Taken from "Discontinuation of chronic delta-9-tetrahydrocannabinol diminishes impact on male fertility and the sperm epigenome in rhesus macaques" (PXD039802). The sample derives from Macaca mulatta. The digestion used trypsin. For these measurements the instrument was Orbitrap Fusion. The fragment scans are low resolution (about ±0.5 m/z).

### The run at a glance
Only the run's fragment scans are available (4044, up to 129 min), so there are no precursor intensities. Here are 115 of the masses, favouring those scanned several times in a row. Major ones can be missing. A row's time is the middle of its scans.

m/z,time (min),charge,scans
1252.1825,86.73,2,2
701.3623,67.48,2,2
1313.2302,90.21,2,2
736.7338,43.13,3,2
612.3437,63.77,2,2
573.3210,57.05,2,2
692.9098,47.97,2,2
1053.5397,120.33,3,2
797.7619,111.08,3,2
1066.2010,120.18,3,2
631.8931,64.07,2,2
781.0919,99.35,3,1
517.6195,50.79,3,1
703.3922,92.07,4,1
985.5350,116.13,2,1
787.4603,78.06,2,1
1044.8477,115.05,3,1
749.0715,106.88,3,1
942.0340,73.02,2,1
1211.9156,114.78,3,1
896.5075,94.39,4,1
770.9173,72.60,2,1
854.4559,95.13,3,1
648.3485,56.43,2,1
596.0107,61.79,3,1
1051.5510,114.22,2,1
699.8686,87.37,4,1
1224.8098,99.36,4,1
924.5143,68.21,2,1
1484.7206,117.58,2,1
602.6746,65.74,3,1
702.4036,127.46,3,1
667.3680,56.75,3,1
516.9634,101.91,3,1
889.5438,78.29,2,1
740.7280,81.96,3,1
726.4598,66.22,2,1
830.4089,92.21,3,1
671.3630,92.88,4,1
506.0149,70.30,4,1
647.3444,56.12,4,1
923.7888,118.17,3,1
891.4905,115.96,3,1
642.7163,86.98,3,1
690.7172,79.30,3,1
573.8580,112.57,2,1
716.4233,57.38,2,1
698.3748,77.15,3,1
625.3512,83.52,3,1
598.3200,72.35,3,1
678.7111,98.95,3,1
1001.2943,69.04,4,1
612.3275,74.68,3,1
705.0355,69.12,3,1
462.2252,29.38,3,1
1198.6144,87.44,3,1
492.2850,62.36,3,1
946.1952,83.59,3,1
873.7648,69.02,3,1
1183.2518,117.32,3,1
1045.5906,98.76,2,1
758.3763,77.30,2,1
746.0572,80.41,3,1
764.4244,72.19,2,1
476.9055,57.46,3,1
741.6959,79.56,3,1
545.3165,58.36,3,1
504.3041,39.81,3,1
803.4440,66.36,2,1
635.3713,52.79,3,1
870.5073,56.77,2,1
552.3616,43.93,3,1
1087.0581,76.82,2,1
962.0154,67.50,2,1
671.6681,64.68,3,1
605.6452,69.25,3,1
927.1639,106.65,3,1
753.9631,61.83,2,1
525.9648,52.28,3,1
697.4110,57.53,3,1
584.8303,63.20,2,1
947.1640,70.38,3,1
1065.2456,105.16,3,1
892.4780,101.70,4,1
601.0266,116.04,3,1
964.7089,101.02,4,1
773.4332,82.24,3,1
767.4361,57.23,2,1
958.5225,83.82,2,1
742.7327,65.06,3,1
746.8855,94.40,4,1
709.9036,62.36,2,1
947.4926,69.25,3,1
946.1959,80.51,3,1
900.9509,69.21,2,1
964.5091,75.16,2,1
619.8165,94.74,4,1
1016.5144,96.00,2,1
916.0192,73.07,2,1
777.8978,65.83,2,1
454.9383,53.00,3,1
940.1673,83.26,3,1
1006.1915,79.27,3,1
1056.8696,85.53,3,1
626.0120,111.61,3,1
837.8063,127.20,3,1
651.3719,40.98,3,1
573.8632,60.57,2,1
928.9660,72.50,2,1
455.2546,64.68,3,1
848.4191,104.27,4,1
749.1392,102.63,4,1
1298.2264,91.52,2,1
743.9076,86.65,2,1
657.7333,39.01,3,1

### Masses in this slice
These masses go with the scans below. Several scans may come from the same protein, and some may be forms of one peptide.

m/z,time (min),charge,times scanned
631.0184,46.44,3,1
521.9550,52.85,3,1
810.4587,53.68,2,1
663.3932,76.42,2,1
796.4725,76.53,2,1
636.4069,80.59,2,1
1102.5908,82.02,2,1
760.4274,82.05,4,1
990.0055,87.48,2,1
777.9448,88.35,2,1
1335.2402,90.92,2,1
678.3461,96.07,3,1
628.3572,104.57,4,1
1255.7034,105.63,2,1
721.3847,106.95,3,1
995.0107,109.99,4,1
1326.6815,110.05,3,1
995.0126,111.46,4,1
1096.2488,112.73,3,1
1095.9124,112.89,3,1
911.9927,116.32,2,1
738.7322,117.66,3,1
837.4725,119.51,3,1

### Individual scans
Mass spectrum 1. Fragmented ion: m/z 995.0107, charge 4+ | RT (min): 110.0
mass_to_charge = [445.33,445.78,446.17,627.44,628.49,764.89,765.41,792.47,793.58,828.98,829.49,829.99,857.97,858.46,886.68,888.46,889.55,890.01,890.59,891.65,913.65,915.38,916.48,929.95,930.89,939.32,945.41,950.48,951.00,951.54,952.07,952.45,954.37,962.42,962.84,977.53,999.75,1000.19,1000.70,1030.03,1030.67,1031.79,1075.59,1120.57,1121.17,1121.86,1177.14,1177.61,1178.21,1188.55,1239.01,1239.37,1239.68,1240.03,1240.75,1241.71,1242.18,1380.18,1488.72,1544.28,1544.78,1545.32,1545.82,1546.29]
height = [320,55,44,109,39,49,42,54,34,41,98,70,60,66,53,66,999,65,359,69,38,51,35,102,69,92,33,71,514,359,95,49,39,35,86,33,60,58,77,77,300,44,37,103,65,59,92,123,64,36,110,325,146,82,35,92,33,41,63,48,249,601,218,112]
Fragment assignments: 445.33 y5++, 764.89 b8++, 792.47 y4, 793.58 y4 iso1, 829.49 b9++, 857.97 b10++, 889.55 y5, 915.38 b6-H2O, 951.00 b11++, 999.75 b12++, 1120.57 b14++, 1177.61 b15++, 1239.37 b24+++, 1241.71 b16++, 1544.78 b21++
Shortlist:
1. [TMTpro]-NSPDTNK[TMTpro]YEGWPELLEM[Oxidation]EGC[Carbamidomethyl]LPPK[TMTpro]PF	0.90

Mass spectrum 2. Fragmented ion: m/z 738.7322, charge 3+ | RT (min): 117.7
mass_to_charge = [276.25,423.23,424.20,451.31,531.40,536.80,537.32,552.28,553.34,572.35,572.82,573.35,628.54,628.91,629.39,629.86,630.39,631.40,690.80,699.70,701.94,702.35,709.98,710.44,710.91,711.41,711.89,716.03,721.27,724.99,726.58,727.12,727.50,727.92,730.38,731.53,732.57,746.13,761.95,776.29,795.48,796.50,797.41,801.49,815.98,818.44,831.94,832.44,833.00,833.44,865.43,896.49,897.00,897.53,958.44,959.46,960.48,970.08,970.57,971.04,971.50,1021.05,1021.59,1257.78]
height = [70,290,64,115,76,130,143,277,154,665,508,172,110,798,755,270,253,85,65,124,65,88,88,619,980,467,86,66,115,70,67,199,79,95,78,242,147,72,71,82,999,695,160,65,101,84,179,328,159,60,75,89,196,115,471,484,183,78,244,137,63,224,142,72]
Fragment assignments: 276.25 y2, 423.23 y3, 424.20 y3 iso1, 531.40 b2, 552.28 y4, 572.82 b8++, 628.91 b9++, 710.44 b10++, 721.27 y5-NH3, 731.53 b4, 732.57 b4 iso1, 795.48 y6, 832.44 b12++, 896.49 b13++, 958.44 y7, 970.08 b14++, 1257.78 y10
Shortlist:
1. [TMTpro]-IIVTPEDALYGWEFTR	0.99

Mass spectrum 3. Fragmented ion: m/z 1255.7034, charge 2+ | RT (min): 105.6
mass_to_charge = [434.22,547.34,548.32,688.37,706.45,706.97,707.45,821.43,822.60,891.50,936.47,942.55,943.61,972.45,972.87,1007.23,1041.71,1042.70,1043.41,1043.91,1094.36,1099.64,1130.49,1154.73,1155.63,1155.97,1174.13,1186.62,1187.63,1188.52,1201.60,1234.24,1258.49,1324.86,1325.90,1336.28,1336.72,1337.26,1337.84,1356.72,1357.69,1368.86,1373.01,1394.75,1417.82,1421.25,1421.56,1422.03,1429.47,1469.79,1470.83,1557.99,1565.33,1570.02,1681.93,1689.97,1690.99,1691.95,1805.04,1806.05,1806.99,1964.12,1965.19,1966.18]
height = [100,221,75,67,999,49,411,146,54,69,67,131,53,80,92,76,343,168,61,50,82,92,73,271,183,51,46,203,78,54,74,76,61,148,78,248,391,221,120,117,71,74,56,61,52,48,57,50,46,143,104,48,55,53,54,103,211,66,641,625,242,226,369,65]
Fragment assignments: 434.22 b1, 547.34 b2, 548.32 b2 iso1, 688.37 y4-H2O, 706.45 y4, 821.43 y5, 822.60 y5 iso1, 936.47 y6, 942.55 b7, 943.61 b7 iso1, 1041.71 b8, 1042.70 b8 iso1, 1099.64 y7, 1154.73 b9, 1155.63 b9 iso1, 1186.62 y8, 1187.63 y8 iso1, 1324.86 b11, 1325.90 b11 iso1, 1356.72 y10, 1357.69 y10 iso1, 1469.79 y11, 1470.83 y11 iso1, 1681.93 y13, 1689.97 b14, 1805.04 b15, 1806.05 b15 iso1, 1964.12 y17
Shortlist:
1. [TMTpro]-EIPGGALVLVASYDDPGTK[TMTpro]	0.99

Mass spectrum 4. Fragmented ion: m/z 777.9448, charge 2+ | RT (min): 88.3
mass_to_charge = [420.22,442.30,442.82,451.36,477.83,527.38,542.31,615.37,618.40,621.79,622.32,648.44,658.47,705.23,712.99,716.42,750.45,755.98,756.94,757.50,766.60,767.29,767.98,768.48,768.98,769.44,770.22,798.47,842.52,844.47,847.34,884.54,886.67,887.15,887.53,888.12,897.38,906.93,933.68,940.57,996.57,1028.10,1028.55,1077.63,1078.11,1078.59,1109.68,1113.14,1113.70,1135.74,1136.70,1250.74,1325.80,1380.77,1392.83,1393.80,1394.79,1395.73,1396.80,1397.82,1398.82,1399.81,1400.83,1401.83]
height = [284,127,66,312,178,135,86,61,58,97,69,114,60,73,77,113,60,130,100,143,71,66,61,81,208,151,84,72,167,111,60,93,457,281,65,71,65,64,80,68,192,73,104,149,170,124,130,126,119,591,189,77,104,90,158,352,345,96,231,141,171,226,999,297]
Fragment assignments: 420.22 b1, 542.31 y5-NH3, 658.47 y6, 757.50 y7, 768.98 precursor-H2O++, 798.47 b5, 844.47 y8, 897.38 b6, 996.57 b7, 1109.68 b8, 1135.74 y11, 1136.70 y11 iso1, 1380.77 b11
Shortlist:
1. [TMTpro]-DGSFSVVITGLR	0.99

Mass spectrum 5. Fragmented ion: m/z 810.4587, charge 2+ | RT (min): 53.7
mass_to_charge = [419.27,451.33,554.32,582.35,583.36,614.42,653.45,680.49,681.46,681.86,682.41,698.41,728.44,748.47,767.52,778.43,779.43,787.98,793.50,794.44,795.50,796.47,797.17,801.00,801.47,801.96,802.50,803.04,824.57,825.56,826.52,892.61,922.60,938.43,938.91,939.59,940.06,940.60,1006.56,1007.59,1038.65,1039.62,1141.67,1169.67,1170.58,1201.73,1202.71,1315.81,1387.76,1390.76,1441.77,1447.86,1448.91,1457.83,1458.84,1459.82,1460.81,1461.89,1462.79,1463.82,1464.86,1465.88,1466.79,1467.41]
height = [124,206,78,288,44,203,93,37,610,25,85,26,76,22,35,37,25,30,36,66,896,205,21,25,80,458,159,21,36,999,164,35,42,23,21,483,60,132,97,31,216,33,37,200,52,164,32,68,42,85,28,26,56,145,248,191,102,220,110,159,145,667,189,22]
Fragment assignments: 419.27 b1, 451.33 y1, 554.32 a2, 582.35 b2, 583.36 b2 iso1, 614.42 y2, 653.45 a3, 681.46 b3, 728.44 y3, 767.52 a4, 778.43 b4-NH3, 795.50 b4, 796.47 b4 iso1, 801.47 precursor-H2O++, 825.56 y4, 826.52 y4 iso1, 892.61 b5, 922.60 y5-NH3, 939.59 y5, 1006.56 b6, 1007.59 b6 iso1, 1038.65 y6, 1039.62 y6 iso1, 1141.67 a7, 1169.67 b7, 1170.58 b7 iso1, 1201.73 y7, 1202.71 y7 iso1
Shortlist:
1. [TMTpro]-NYVNPNYK[TMTpro]	0.99

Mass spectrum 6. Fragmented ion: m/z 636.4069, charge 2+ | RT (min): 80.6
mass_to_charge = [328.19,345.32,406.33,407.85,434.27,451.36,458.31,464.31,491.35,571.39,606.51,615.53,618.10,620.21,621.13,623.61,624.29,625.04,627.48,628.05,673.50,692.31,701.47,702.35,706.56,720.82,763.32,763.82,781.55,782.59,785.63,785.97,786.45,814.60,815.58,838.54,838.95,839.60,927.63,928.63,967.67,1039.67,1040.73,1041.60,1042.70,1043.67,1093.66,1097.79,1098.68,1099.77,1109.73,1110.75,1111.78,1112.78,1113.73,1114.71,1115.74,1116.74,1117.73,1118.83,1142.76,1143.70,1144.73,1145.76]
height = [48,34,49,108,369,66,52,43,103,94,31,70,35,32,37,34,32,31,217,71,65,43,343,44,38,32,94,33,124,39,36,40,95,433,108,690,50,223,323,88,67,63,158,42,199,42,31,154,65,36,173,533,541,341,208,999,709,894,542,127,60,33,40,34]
Fragment assignments: 328.19 y3-NH3, 345.32 y3, 406.33 a1, 434.27 b1, 458.31 y4, 491.35 b2, 571.39 y5, 627.48 precursor-H2O++, 673.50 a4, 701.47 b4, 702.35 b4 iso1, 781.55 y7, 782.59 y7 iso1, 814.60 b5, 815.58 b5 iso1, 838.54 y8, 927.63 b6, 928.63 b6 iso1, 1040.73 b7, 1041.60 b7 iso1, 1097.79 b8, 1098.68 b8 iso1
Shortlist:
1. [TMTpro]-EGPILILGR	0.99

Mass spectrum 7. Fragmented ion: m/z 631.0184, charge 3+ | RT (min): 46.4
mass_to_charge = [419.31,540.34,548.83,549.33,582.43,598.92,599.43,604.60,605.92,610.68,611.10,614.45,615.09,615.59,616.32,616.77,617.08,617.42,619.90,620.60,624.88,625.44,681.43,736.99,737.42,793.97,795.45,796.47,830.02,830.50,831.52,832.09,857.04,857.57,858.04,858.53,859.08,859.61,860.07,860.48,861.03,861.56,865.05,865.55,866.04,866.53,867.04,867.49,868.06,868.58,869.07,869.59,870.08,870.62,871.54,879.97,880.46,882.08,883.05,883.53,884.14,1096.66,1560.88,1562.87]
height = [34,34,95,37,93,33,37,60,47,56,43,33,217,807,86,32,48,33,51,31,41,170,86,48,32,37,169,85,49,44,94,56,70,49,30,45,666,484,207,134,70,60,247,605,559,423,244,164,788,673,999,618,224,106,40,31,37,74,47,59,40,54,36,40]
Relative to scan 5, this peptide measures about 271.13 Da heavier. Shared peaks include that scan's b1, b2, b3 and b4. Moved by the same mass: that scan's y4 to 1096.66 (y6 here).
Fragment assignments: 419.31 b1, 548.83 y6++, 582.43 b2, 605.92 y7++, 625.44 precursor-H2O+++, 681.43 b3, 736.99 y9++, 795.45 b4, 796.47 b4 iso1, 859.08 b9++, 868.58 y4-NH3, 1096.66 y6
Shortlist:
1. [TMTpro]-NYVNPNYK[TMTpro]DR	0.95

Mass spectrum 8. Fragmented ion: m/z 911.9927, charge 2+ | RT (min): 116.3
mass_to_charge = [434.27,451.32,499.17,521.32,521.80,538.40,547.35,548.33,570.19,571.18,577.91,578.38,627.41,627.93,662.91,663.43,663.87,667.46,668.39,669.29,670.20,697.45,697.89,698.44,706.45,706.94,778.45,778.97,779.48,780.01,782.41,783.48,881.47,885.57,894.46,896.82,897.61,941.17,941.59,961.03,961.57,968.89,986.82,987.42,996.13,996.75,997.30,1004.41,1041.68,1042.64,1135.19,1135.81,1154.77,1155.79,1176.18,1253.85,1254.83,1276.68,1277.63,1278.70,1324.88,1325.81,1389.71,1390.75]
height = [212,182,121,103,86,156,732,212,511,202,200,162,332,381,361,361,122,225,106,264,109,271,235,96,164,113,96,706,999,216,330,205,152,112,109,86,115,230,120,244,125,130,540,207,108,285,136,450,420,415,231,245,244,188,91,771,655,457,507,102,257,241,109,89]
Against scan 3, the neutral mass is about 687.42 Da lighter. Shared peaks include that scan's b1, b2, b8, b9 and b11. Moved by the same mass: scan 3's y8 to 499.17 (y4 here), y10 to 669.29 (y6 here), y11 to 782.41 (y7 here), y17 to 1276.68 (y13 here).
Fragment assignments: 434.27 b1, 499.17 y4, 547.35 b2, 548.33 b2 iso1, 570.19 y5, 571.18 y5 iso1, 669.29 y6, 670.20 y6 iso1, 782.41 y7, 783.48 y7 iso1, 881.47 y8, 1041.68 b8, 1154.77 b9, 1155.79 b9 iso1, 1253.85 b10, 1254.83 b10 iso1, 1276.68 y13, 1324.88 b11, 1325.81 b11 iso1, 1389.71 y14, 1390.75 y14 iso1
Shortlist:
1. [TMTpro]-EIPGGALVLVASYDD	0.99

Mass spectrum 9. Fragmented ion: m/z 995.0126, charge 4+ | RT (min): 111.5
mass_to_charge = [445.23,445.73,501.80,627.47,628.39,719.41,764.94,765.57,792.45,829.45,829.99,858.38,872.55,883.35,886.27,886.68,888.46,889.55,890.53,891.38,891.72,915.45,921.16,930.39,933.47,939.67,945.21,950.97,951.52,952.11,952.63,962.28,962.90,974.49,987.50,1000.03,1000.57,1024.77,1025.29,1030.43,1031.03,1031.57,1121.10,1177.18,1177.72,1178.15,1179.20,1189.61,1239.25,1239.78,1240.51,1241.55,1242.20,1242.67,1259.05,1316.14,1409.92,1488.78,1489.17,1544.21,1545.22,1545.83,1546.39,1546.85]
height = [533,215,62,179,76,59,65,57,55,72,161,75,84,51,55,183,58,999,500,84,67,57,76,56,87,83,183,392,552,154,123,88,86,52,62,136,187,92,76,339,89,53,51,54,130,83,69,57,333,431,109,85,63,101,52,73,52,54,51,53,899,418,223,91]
The same precursor as scan 1. The peaks in common include that scan's b9++, b11++, b15++, b21++, b24+++, y4, y5 and y5++.
Fragment assignments: 445.23 y5++, 501.80 y6++, 764.94 b8++, 792.45 y4, 829.45 b9++, 872.55 y5-NH3, 889.55 y5, 890.53 y5 iso1, 915.45 b6-H2O, 933.47 b6, 950.97 b11++, 1177.18 b15++, 1239.25 b24+++, 1545.22 b21++
Shortlist:
1. [TMTpro]-NSPDTNK[TMTpro]YEGWPELLEM[Oxidation]EGC[Carbamidomethyl]LPPK[TMTpro]PF	0.90

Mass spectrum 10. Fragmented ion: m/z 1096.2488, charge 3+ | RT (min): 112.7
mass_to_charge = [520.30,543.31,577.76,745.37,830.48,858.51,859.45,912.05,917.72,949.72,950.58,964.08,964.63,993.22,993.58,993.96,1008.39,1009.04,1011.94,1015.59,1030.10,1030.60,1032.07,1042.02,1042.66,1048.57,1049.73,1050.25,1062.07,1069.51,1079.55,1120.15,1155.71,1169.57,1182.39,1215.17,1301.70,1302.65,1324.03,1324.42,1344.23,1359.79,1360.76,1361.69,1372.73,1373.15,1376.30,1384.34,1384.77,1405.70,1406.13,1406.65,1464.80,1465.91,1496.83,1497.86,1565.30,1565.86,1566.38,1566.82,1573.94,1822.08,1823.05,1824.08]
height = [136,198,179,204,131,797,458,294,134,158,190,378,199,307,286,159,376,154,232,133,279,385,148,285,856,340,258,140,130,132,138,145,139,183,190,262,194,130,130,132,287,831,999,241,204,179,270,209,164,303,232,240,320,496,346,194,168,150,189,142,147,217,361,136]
Fragment assignments: none
Shortlist: unidentified

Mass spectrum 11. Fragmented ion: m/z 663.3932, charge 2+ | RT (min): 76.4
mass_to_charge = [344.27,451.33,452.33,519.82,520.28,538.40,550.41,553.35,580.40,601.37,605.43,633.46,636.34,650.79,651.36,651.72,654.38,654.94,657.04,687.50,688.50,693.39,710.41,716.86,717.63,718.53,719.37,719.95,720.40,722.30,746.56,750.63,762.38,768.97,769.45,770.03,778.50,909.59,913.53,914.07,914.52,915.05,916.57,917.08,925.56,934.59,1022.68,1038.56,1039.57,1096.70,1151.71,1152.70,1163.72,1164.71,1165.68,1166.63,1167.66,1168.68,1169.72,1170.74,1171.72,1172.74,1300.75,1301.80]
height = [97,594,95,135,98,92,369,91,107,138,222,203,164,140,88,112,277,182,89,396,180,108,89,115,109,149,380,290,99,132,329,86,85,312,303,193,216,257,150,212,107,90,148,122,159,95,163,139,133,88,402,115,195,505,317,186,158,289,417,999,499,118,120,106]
Fragment assignments: 580.40 y4, 605.43 a3, 633.46 b3, 654.38 precursor-H2O++, 693.39 y5, 746.56 b4, 909.59 b5, 916.57 y7-H2O, 934.59 y7, 1022.68 b6, 1151.71 b7, 1152.70 b7 iso1
Shortlist:
1. [TMTpro]-SLQLYLER	0.90

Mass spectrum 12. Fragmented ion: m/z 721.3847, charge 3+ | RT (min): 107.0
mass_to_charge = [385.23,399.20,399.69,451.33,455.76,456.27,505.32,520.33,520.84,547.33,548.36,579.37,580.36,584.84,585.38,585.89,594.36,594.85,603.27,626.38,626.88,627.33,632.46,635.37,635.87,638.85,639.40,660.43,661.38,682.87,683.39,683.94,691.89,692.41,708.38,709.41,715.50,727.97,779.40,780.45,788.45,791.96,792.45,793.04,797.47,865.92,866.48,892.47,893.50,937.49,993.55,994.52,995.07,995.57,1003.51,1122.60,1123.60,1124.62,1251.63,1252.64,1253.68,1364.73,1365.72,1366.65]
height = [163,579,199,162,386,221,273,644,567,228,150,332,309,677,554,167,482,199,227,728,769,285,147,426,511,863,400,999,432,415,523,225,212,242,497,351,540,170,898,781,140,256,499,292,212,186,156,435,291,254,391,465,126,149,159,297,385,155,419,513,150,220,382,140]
Fragment assignments: 399.69 b5++, 456.27 b6++, 520.33 a3, 520.84 b7++, 579.37 y4, 585.38 b8++, 626.38 y10++, 635.87 b9++, 682.87 y11++, 692.41 b10++, 708.38 y5, 715.50 precursor-H2O+++, 727.97 b11++, 779.40 y6, 792.45 b12++, 865.92 b13++ or y14++, 892.47 y7, 993.55 y8, 994.52 b15++, 1122.60 y9, 1251.63 y10, 1364.73 y11
Shortlist:
1. [TMTpro]-GAN[Deamidated]LHLEETLAEFWAR	0.45
2. [TMTpro]-GANLHLEETLAEFWAR with an M+1 precursor	0.45

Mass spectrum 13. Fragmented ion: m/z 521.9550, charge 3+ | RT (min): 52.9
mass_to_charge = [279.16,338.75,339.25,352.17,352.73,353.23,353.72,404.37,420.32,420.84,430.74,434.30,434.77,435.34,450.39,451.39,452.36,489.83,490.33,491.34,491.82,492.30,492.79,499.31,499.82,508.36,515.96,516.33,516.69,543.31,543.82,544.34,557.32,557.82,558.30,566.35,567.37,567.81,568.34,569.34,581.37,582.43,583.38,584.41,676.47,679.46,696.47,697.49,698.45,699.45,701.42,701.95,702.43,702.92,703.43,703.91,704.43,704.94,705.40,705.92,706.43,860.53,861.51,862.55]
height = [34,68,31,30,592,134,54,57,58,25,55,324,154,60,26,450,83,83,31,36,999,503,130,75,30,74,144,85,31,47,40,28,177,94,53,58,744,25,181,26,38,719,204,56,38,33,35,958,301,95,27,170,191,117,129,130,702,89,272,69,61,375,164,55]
Fragment assignments: 352.73 b3++, 404.37 b1, 434.30 b4++, 451.39 y1, 452.36 y1 iso1, 491.82 b5++, 499.31 y5++, 516.33 precursor-H2O+++, 557.32 b6++, 567.37 b2, 582.43 y2, 583.38 y2 iso1, 676.47 a3, 679.46 y3-H2O, 697.49 y3, 698.45 y3 iso1, 704.43 b3, 860.53 y4, 861.51 y4 iso1
Shortlist:
1. [TMTpro]-VYHYDMK[TMTpro]	0.99

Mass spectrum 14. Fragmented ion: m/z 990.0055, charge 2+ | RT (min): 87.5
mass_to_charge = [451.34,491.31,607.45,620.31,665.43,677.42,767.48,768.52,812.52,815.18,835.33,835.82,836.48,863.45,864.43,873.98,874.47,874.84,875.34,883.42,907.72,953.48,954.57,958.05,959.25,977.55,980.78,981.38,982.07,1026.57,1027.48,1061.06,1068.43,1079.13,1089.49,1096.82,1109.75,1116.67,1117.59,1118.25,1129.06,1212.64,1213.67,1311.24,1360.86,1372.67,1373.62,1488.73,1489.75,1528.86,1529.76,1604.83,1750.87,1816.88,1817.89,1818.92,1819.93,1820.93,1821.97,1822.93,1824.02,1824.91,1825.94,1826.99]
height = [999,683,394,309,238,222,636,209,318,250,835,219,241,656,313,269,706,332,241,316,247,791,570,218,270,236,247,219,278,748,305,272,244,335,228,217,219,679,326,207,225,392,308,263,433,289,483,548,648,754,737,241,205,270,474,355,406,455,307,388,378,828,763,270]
Fragment assignments: 451.34 y1, 491.31 b2, 607.45 y3, 620.31 b3, 677.42 b4, 767.48 y4, 768.52 y4 iso1, 863.45 b5, 864.43 b5 iso1, 953.48 y5, 954.57 y5 iso1, 1026.57 b6, 1027.48 b6 iso1, 1116.67 y6, 1117.59 y6 iso1, 1212.64 b7, 1213.67 b7 iso1, 1372.67 b8, 1488.73 y9, 1528.86 b10, 1529.76 b10 iso1
Shortlist:
1. [TMTpro]-ADEGWYWC[Carbamidomethyl]GVK[TMTpro]	0.99

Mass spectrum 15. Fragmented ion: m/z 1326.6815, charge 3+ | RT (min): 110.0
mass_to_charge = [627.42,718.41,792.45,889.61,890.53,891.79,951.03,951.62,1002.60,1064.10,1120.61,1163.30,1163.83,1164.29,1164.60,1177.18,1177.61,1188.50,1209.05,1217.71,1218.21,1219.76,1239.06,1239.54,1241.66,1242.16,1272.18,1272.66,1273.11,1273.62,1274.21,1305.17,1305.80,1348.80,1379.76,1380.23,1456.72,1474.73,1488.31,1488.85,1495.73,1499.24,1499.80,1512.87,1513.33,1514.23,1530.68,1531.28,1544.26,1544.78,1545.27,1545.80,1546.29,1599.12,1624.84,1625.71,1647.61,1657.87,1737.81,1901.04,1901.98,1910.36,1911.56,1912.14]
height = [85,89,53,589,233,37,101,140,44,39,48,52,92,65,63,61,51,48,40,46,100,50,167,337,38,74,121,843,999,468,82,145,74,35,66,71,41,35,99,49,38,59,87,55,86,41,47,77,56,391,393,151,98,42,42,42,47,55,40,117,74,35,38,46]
Fragment assignments: 718.41 b4, 792.45 y4, 889.61 y5, 890.53 y5 iso1, 951.03 b11++, 1002.60 y6, 1064.10 b13++, 1120.61 b14++, 1177.18 b15++, 1219.76 y8, 1239.06 b24+++, 1241.66 b16++, 1379.76 b18++, 1488.31 b20++, 1495.73 y10, 1544.78 b21++, 1624.84 y11, 1625.71 y11 iso1, 1657.87 b9, 1737.81 y12, 1901.04 b11, 1901.98 b11 iso1
Shortlist:
1. [TMTpro]-NSPDTNK[TMTpro]YEGWPELLEM[Oxidation]EGC[Carbamidomethyl]LPPK[TMTpro]PF with an M+1 precursor	0.80
2. [TMTpro]-NSPDTN[Deamidated]K[TMTpro]YEGWPELLEM[Oxidation]EGC[Carbamidomethyl]LPPK[TMTpro]PF	0.05
Deamidation and a 13C precursor both add about 1 Da.

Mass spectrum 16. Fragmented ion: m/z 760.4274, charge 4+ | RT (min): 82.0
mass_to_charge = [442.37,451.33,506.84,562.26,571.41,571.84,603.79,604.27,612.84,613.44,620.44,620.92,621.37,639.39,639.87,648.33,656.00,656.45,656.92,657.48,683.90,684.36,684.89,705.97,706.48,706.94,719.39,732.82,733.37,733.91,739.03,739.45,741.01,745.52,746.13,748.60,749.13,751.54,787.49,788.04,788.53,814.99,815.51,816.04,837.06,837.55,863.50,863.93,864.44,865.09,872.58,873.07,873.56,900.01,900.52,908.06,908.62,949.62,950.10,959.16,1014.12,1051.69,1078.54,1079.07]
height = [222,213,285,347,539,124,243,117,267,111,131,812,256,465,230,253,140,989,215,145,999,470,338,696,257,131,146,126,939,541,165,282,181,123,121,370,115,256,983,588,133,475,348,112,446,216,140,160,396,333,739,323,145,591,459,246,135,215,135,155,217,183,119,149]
Fragment assignments: 451.33 y1, 562.26 b7++, 612.84 b8++, 639.39 y12+++ or b9-H2O++, 648.33 b9++, 683.90 b10++, 733.37 b11++, 814.99 b12++, 837.06 y9++, 864.44 b13++, 872.58 y10++, 900.01 b14++, 908.06 y11++, 949.62 b15++ or y12-H2O++, 1014.12 b16++ or y13-H2O++, 1051.69 y14++, 1078.54 b17++
Shortlist:
1. [TMTpro]-QGHFYGETAAVYVAVEEK[TMTpro]K[TMTpro]	0.99

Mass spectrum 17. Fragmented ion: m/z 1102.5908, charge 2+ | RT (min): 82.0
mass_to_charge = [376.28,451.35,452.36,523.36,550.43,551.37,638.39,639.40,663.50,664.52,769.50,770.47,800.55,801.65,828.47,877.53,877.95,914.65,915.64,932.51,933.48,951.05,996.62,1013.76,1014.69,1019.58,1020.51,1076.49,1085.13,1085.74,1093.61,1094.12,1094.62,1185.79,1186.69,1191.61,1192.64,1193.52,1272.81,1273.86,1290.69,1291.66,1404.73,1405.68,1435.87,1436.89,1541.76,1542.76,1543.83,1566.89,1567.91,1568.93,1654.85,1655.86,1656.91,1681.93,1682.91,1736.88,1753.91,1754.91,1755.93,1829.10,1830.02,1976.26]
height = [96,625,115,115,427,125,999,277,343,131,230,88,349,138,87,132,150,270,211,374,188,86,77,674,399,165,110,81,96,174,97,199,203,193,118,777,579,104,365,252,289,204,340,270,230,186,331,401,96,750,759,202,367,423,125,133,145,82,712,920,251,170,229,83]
Fragment assignments: 376.28 b1, 451.35 y1, 452.36 y1 iso1, 523.36 b2, 550.43 y2, 551.37 y2 iso1, 638.39 b3, 639.40 b3 iso1, 663.50 y3, 664.52 y3 iso1, 769.50 b4, 770.47 b4 iso1, 800.55 y4, 801.65 y4 iso1, 877.53 b13++, 914.65 y5, 932.51 b5, 933.48 b5 iso1, 996.62 y6-NH3, 1013.76 y6, 1014.69 y6 iso1, 1019.58 b6, 1020.51 b6 iso1, 1076.49 b7, 1093.61 precursor-H2O++, 1185.79 y8, 1186.69 y8 iso1, 1191.61 b8, 1192.64 b8 iso1, 1272.81 y9, 1273.86 y9 iso1, 1290.69 b9, 1291.66 b9 iso1, 1404.73 b10, 1405.68 b10 iso1, 1435.87 y10, 1436.89 y10 iso1, 1541.76 b11, 1566.89 y11, 1567.91 y11 iso1, 1654.85 b12, 1655.86 b12 iso1, 1681.93 y12, 1682.91 y12 iso1, 1736.88 b13-NH3, 1753.91 b13, 1754.91 b13 iso1, 1829.10 y13, 1830.02 y13 iso1
Shortlist:
1. [TMTpro]-AFDMYSGDVNHLVK[TMTpro]	0.99

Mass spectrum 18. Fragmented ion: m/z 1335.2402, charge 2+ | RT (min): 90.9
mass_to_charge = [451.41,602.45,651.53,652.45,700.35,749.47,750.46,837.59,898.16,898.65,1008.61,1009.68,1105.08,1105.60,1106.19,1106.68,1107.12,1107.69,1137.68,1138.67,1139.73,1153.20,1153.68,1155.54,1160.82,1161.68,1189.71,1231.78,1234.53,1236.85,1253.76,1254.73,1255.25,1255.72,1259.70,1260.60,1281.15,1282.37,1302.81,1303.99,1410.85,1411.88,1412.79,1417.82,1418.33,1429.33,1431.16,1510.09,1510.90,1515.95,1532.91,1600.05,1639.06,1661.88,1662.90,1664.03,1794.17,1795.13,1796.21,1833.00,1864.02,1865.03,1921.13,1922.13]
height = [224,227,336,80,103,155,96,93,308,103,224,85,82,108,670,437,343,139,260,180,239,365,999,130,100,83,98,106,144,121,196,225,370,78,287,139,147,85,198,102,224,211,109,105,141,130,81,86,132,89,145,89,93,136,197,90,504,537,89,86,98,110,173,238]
Fragment assignments: 451.41 y1, 602.45 b3, 651.53 y3, 652.45 y3 iso1, 749.47 b4, 837.59 y5, 1008.61 y7, 1009.68 y7 iso1, 1137.68 y8, 1138.67 y8 iso1, 1139.73 y19++, 1160.82 b8, 1161.68 b8 iso1, 1231.78 a9, 1236.85 y9, 1259.70 b9, 1260.60 b9 iso1, 1410.85 y11, 1411.88 y11 iso1, 1515.95 b12-NH3, 1532.91 b12, 1639.06 y13, 1661.88 b13, 1833.00 b15, 1864.02 y15, 1865.03 y15 iso1, 1921.13 y16, 1922.13 y16 iso1
Shortlist:
1. [TMTpro]-SPIFGPQEVSSVEGNSVSIK[TMTpro]	0.99

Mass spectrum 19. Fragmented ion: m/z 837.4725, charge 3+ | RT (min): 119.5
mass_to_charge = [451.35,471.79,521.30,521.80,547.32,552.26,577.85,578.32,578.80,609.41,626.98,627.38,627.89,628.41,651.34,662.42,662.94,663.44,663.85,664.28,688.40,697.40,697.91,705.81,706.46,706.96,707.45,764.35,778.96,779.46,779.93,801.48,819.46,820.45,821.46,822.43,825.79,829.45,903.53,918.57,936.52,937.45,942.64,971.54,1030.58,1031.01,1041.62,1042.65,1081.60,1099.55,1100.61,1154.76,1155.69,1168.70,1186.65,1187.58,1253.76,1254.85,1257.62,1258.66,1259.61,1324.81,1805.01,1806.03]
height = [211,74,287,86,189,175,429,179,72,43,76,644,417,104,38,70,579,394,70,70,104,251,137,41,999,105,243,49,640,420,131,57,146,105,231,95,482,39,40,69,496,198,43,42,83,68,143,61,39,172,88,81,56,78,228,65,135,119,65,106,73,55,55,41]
Same neutral mass as scan 3, at another charge, but 14 min later. Shared peaks include that scan's b9, b11, b15, y4, y5, y6, y7 and y8.
Fragment assignments: 451.35 y1, 471.79 b7++, 521.30 b8++, 547.32 b2, 552.26 y2, 577.85 b9++, 609.41 y3, 627.38 b10++, 662.94 b11++, 688.40 y4-H2O, 697.40 b12-H2O++, 706.46 y4, 778.96 b13-H2O++, 801.48 a6, 821.46 y5, 822.43 y5 iso1, 829.45 b6, 918.57 y6-H2O, 936.52 y6, 937.45 y6 iso1, 1041.62 b8, 1042.65 b8 iso1, 1081.60 y7-H2O, 1099.55 y7, 1100.61 y7 iso1, 1154.76 b9, 1155.69 b9 iso1, 1168.70 y8-H2O, 1186.65 y8, 1187.58 y8 iso1, 1253.76 b10, 1254.85 b10 iso1, 1257.62 y9, 1324.81 b11, 1805.01 b15, 1806.03 b15 iso1
Shortlist:
1. [TMTpro]-EIPGGALVLVASYDDPGTK[TMTpro]	0.99

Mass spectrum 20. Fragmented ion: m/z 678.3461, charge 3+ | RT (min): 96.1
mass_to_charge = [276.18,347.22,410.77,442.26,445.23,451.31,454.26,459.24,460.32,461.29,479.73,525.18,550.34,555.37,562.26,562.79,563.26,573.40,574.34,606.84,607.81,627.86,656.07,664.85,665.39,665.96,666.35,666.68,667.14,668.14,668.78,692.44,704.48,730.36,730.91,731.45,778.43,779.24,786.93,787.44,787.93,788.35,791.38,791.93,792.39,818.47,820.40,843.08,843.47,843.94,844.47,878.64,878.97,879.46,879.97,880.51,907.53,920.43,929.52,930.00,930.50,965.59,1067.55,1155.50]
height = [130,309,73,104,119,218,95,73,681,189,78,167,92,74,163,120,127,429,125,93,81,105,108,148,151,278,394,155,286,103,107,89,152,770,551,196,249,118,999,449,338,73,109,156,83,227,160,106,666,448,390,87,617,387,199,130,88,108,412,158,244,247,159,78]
Fragment assignments: none
Shortlist: no reliable match

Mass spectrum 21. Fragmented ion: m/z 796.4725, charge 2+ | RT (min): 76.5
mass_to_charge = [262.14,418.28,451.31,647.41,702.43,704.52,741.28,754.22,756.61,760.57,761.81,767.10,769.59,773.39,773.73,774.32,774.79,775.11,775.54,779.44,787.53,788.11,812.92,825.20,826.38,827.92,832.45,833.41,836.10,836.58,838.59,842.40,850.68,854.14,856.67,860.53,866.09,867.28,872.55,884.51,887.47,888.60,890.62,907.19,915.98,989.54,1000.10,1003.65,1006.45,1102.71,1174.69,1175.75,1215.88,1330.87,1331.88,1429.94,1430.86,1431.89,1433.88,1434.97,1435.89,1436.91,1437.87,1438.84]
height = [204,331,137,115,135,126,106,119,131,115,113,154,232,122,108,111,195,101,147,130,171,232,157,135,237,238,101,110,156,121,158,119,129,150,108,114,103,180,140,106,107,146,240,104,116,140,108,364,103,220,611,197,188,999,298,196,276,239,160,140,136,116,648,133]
Fragment assignments: 262.14 y2, 418.28 b1, 702.43 y6, 704.52 b4, 773.39 b5-H2O, 787.53 precursor-H2O++, 872.55 b6-H2O, 888.60 y8, 890.62 b6, 989.54 y9, 1003.65 b7, 1102.71 b8, 1174.69 y11, 1175.75 y11 iso1, 1215.88 b9, 1330.87 b10, 1331.88 b10 iso1
Shortlist:
1. [TMTpro]-IGQTSVLVIDSR	0.99

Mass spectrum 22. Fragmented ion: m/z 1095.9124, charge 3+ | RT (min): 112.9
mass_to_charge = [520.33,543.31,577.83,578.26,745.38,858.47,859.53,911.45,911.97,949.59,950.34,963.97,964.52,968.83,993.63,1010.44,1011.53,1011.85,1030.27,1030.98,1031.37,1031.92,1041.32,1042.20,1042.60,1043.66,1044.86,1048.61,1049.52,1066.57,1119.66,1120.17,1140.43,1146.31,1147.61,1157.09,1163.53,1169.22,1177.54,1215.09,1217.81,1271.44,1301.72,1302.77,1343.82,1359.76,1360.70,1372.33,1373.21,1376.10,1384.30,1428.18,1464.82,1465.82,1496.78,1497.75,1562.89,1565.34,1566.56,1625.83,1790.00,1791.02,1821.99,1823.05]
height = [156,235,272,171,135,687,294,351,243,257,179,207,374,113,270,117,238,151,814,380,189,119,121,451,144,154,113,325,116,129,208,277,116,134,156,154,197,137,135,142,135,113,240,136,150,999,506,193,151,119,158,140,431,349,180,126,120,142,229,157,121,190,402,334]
Fragment assignments: 520.33 b2, 543.31 y5, 745.38 b4, 858.47 b5, 859.53 b5 iso1, 911.45 y17++, 949.59 y9, 963.97 b14++, 1048.61 y10, 1049.52 y10 iso1, 1066.57 y19++ or b7-NH3, 1119.66 b17++, 1157.09 y21-H2O++, 1163.53 y11, 1169.22 b18++, 1215.09 y22++, 1271.44 y23++, 1301.72 b9, 1302.77 b9 iso1, 1359.76 y13, 1360.70 y13 iso1, 1372.33 b22++, 1464.82 b10, 1465.82 b10 iso1, 1496.78 y14, 1497.75 y14 iso1, 1625.83 y15, 1790.00 b13, 1821.99 y17, 1823.05 y17 iso1
Shortlist:
1. [TMTpro]-QSPQLPQAFYPVEHPVDVSFGDLLAAR	0.99

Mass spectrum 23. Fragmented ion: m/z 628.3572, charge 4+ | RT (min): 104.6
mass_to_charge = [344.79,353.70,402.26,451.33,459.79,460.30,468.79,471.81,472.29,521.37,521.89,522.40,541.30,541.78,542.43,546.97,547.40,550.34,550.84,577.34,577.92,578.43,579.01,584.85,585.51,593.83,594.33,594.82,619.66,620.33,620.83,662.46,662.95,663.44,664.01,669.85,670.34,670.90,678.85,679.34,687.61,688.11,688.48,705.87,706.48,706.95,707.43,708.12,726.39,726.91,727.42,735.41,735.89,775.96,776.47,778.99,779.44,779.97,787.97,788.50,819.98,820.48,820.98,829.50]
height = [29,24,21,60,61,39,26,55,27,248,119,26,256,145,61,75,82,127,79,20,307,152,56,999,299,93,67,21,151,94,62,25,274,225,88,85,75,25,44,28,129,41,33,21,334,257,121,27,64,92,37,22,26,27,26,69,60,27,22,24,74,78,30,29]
Same neutral mass as scan 19, in a different charge state, but 15 min earlier. Shared peaks include scan 19's b2, b6, b9++, b11++, y1 and y4.
Fragment assignments: 451.33 y1, 547.40 b2, 550.34 y7++, 577.92 b9++, 593.83 y8++, 662.95 b11++, 706.48 y4, 829.50 b6
Shortlist:
1. [TMTpro]-EIPGGALVLVASYDDPGTK[TMTpro]	0.99

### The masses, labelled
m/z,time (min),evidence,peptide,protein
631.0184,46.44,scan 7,[TMTpro]-NYVNPNYK[TMTpro]DR,PIGR
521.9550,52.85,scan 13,[TMTpro]-VYHYDMK[TMTpro],VNN2
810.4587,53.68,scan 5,[TMTpro]-NYVNPNYK[TMTpro],PIGR
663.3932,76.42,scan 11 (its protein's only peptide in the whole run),[TMTpro]-SLQLYLER,ECI1 (rests on one peptide)
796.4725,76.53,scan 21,[TMTpro]-IGQTSVLVIDSR,PIGR
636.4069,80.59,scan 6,[TMTpro]-EGPILILGR,PAM
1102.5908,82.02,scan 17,[TMTpro]-AFDMYSGDVNHLVK[TMTpro],FAM3D
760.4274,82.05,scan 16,[TMTpro]-QGHFYGETAAVYVAVEEK[TMTpro]K[TMTpro],PIGR
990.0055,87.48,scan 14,[TMTpro]-ADEGWYWC[Carbamidomethyl]GVK[TMTpro],PIGR
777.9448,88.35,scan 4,[TMTpro]-DGSFSVVITGLR,PIGR
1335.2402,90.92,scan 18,[TMTpro]-SPIFGPQEVSSVEGNSVSIK[TMTpro],PIGR
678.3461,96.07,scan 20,no label,-
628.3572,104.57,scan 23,[TMTpro]-EIPGGALVLVASYDDPGTK[TMTpro],FAM3D
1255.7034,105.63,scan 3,[TMTpro]-EIPGGALVLVASYDDPGTK[TMTpro],FAM3D
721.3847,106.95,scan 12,[TMTpro]-GAN[Deamidated]LHLEETLAEFWAR (modification uncertain),GPC1
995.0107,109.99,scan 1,[TMTpro]-NSPDTNK[TMTpro]YEGWPELLEM[Oxidation]EGC[Carbamidomethyl]LPPK[TMTpro]PF,FAM3D
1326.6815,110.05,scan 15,[TMTpro]-NSPDTNK[TMTpro]YEGWPELLEM[Oxidation]EGC[Carbamidomethyl]LPPK[TMTpro]PF with an M+1 precursor (uncertain),FAM3D
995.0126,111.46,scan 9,[TMTpro]-NSPDTNK[TMTpro]YEGWPELLEM[Oxidation]EGC[Carbamidomethyl]LPPK[TMTpro]PF,FAM3D
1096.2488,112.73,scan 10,no label,-
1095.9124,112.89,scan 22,[TMTpro]-QSPQLPQAFYPVEHPVDVSFGDLLAAR,PAM
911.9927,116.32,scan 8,[TMTpro]-EIPGGALVLVASYDD,FAM3D
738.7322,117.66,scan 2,[TMTpro]-IIVTPEDALYGWEFTR,VNN2
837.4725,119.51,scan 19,[TMTpro]-EIPGGALVLVASYDDPGTK[TMTpro],FAM3D

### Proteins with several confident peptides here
- Scans 1, 3, 8, 9, 15, 17, 19 and 23: 4 peptides of FAM3 metabolism regulating signaling molecule D (FAM3D, A0A5F7ZB60). These scans cover residues 122-135, 139-157 and 203-228 of its 228 residues.
- Scans 2 and 13: 2 peptides of Vanin 2 (VNN2, A0A5F7ZPM4). These scans cover residues 75-90 and 287-293 of its 520 residues.
- Scans 4, 5, 7, 14, 16, 18 and 21: 7 peptides of Polymeric immunoglobulin receptor (PIGR, F6WY82). These scans cover residues 20-39, 169-190, 305-316 and 537-566 of its 764 residues.
- Scans 6 and 22: 2 peptides of Peptidyl-glycine alpha-amidating monooxygenase isoform a preproprotein (PAM, I0FS58). These scans cover residues 262-288 and 612-620 of its 976 residues.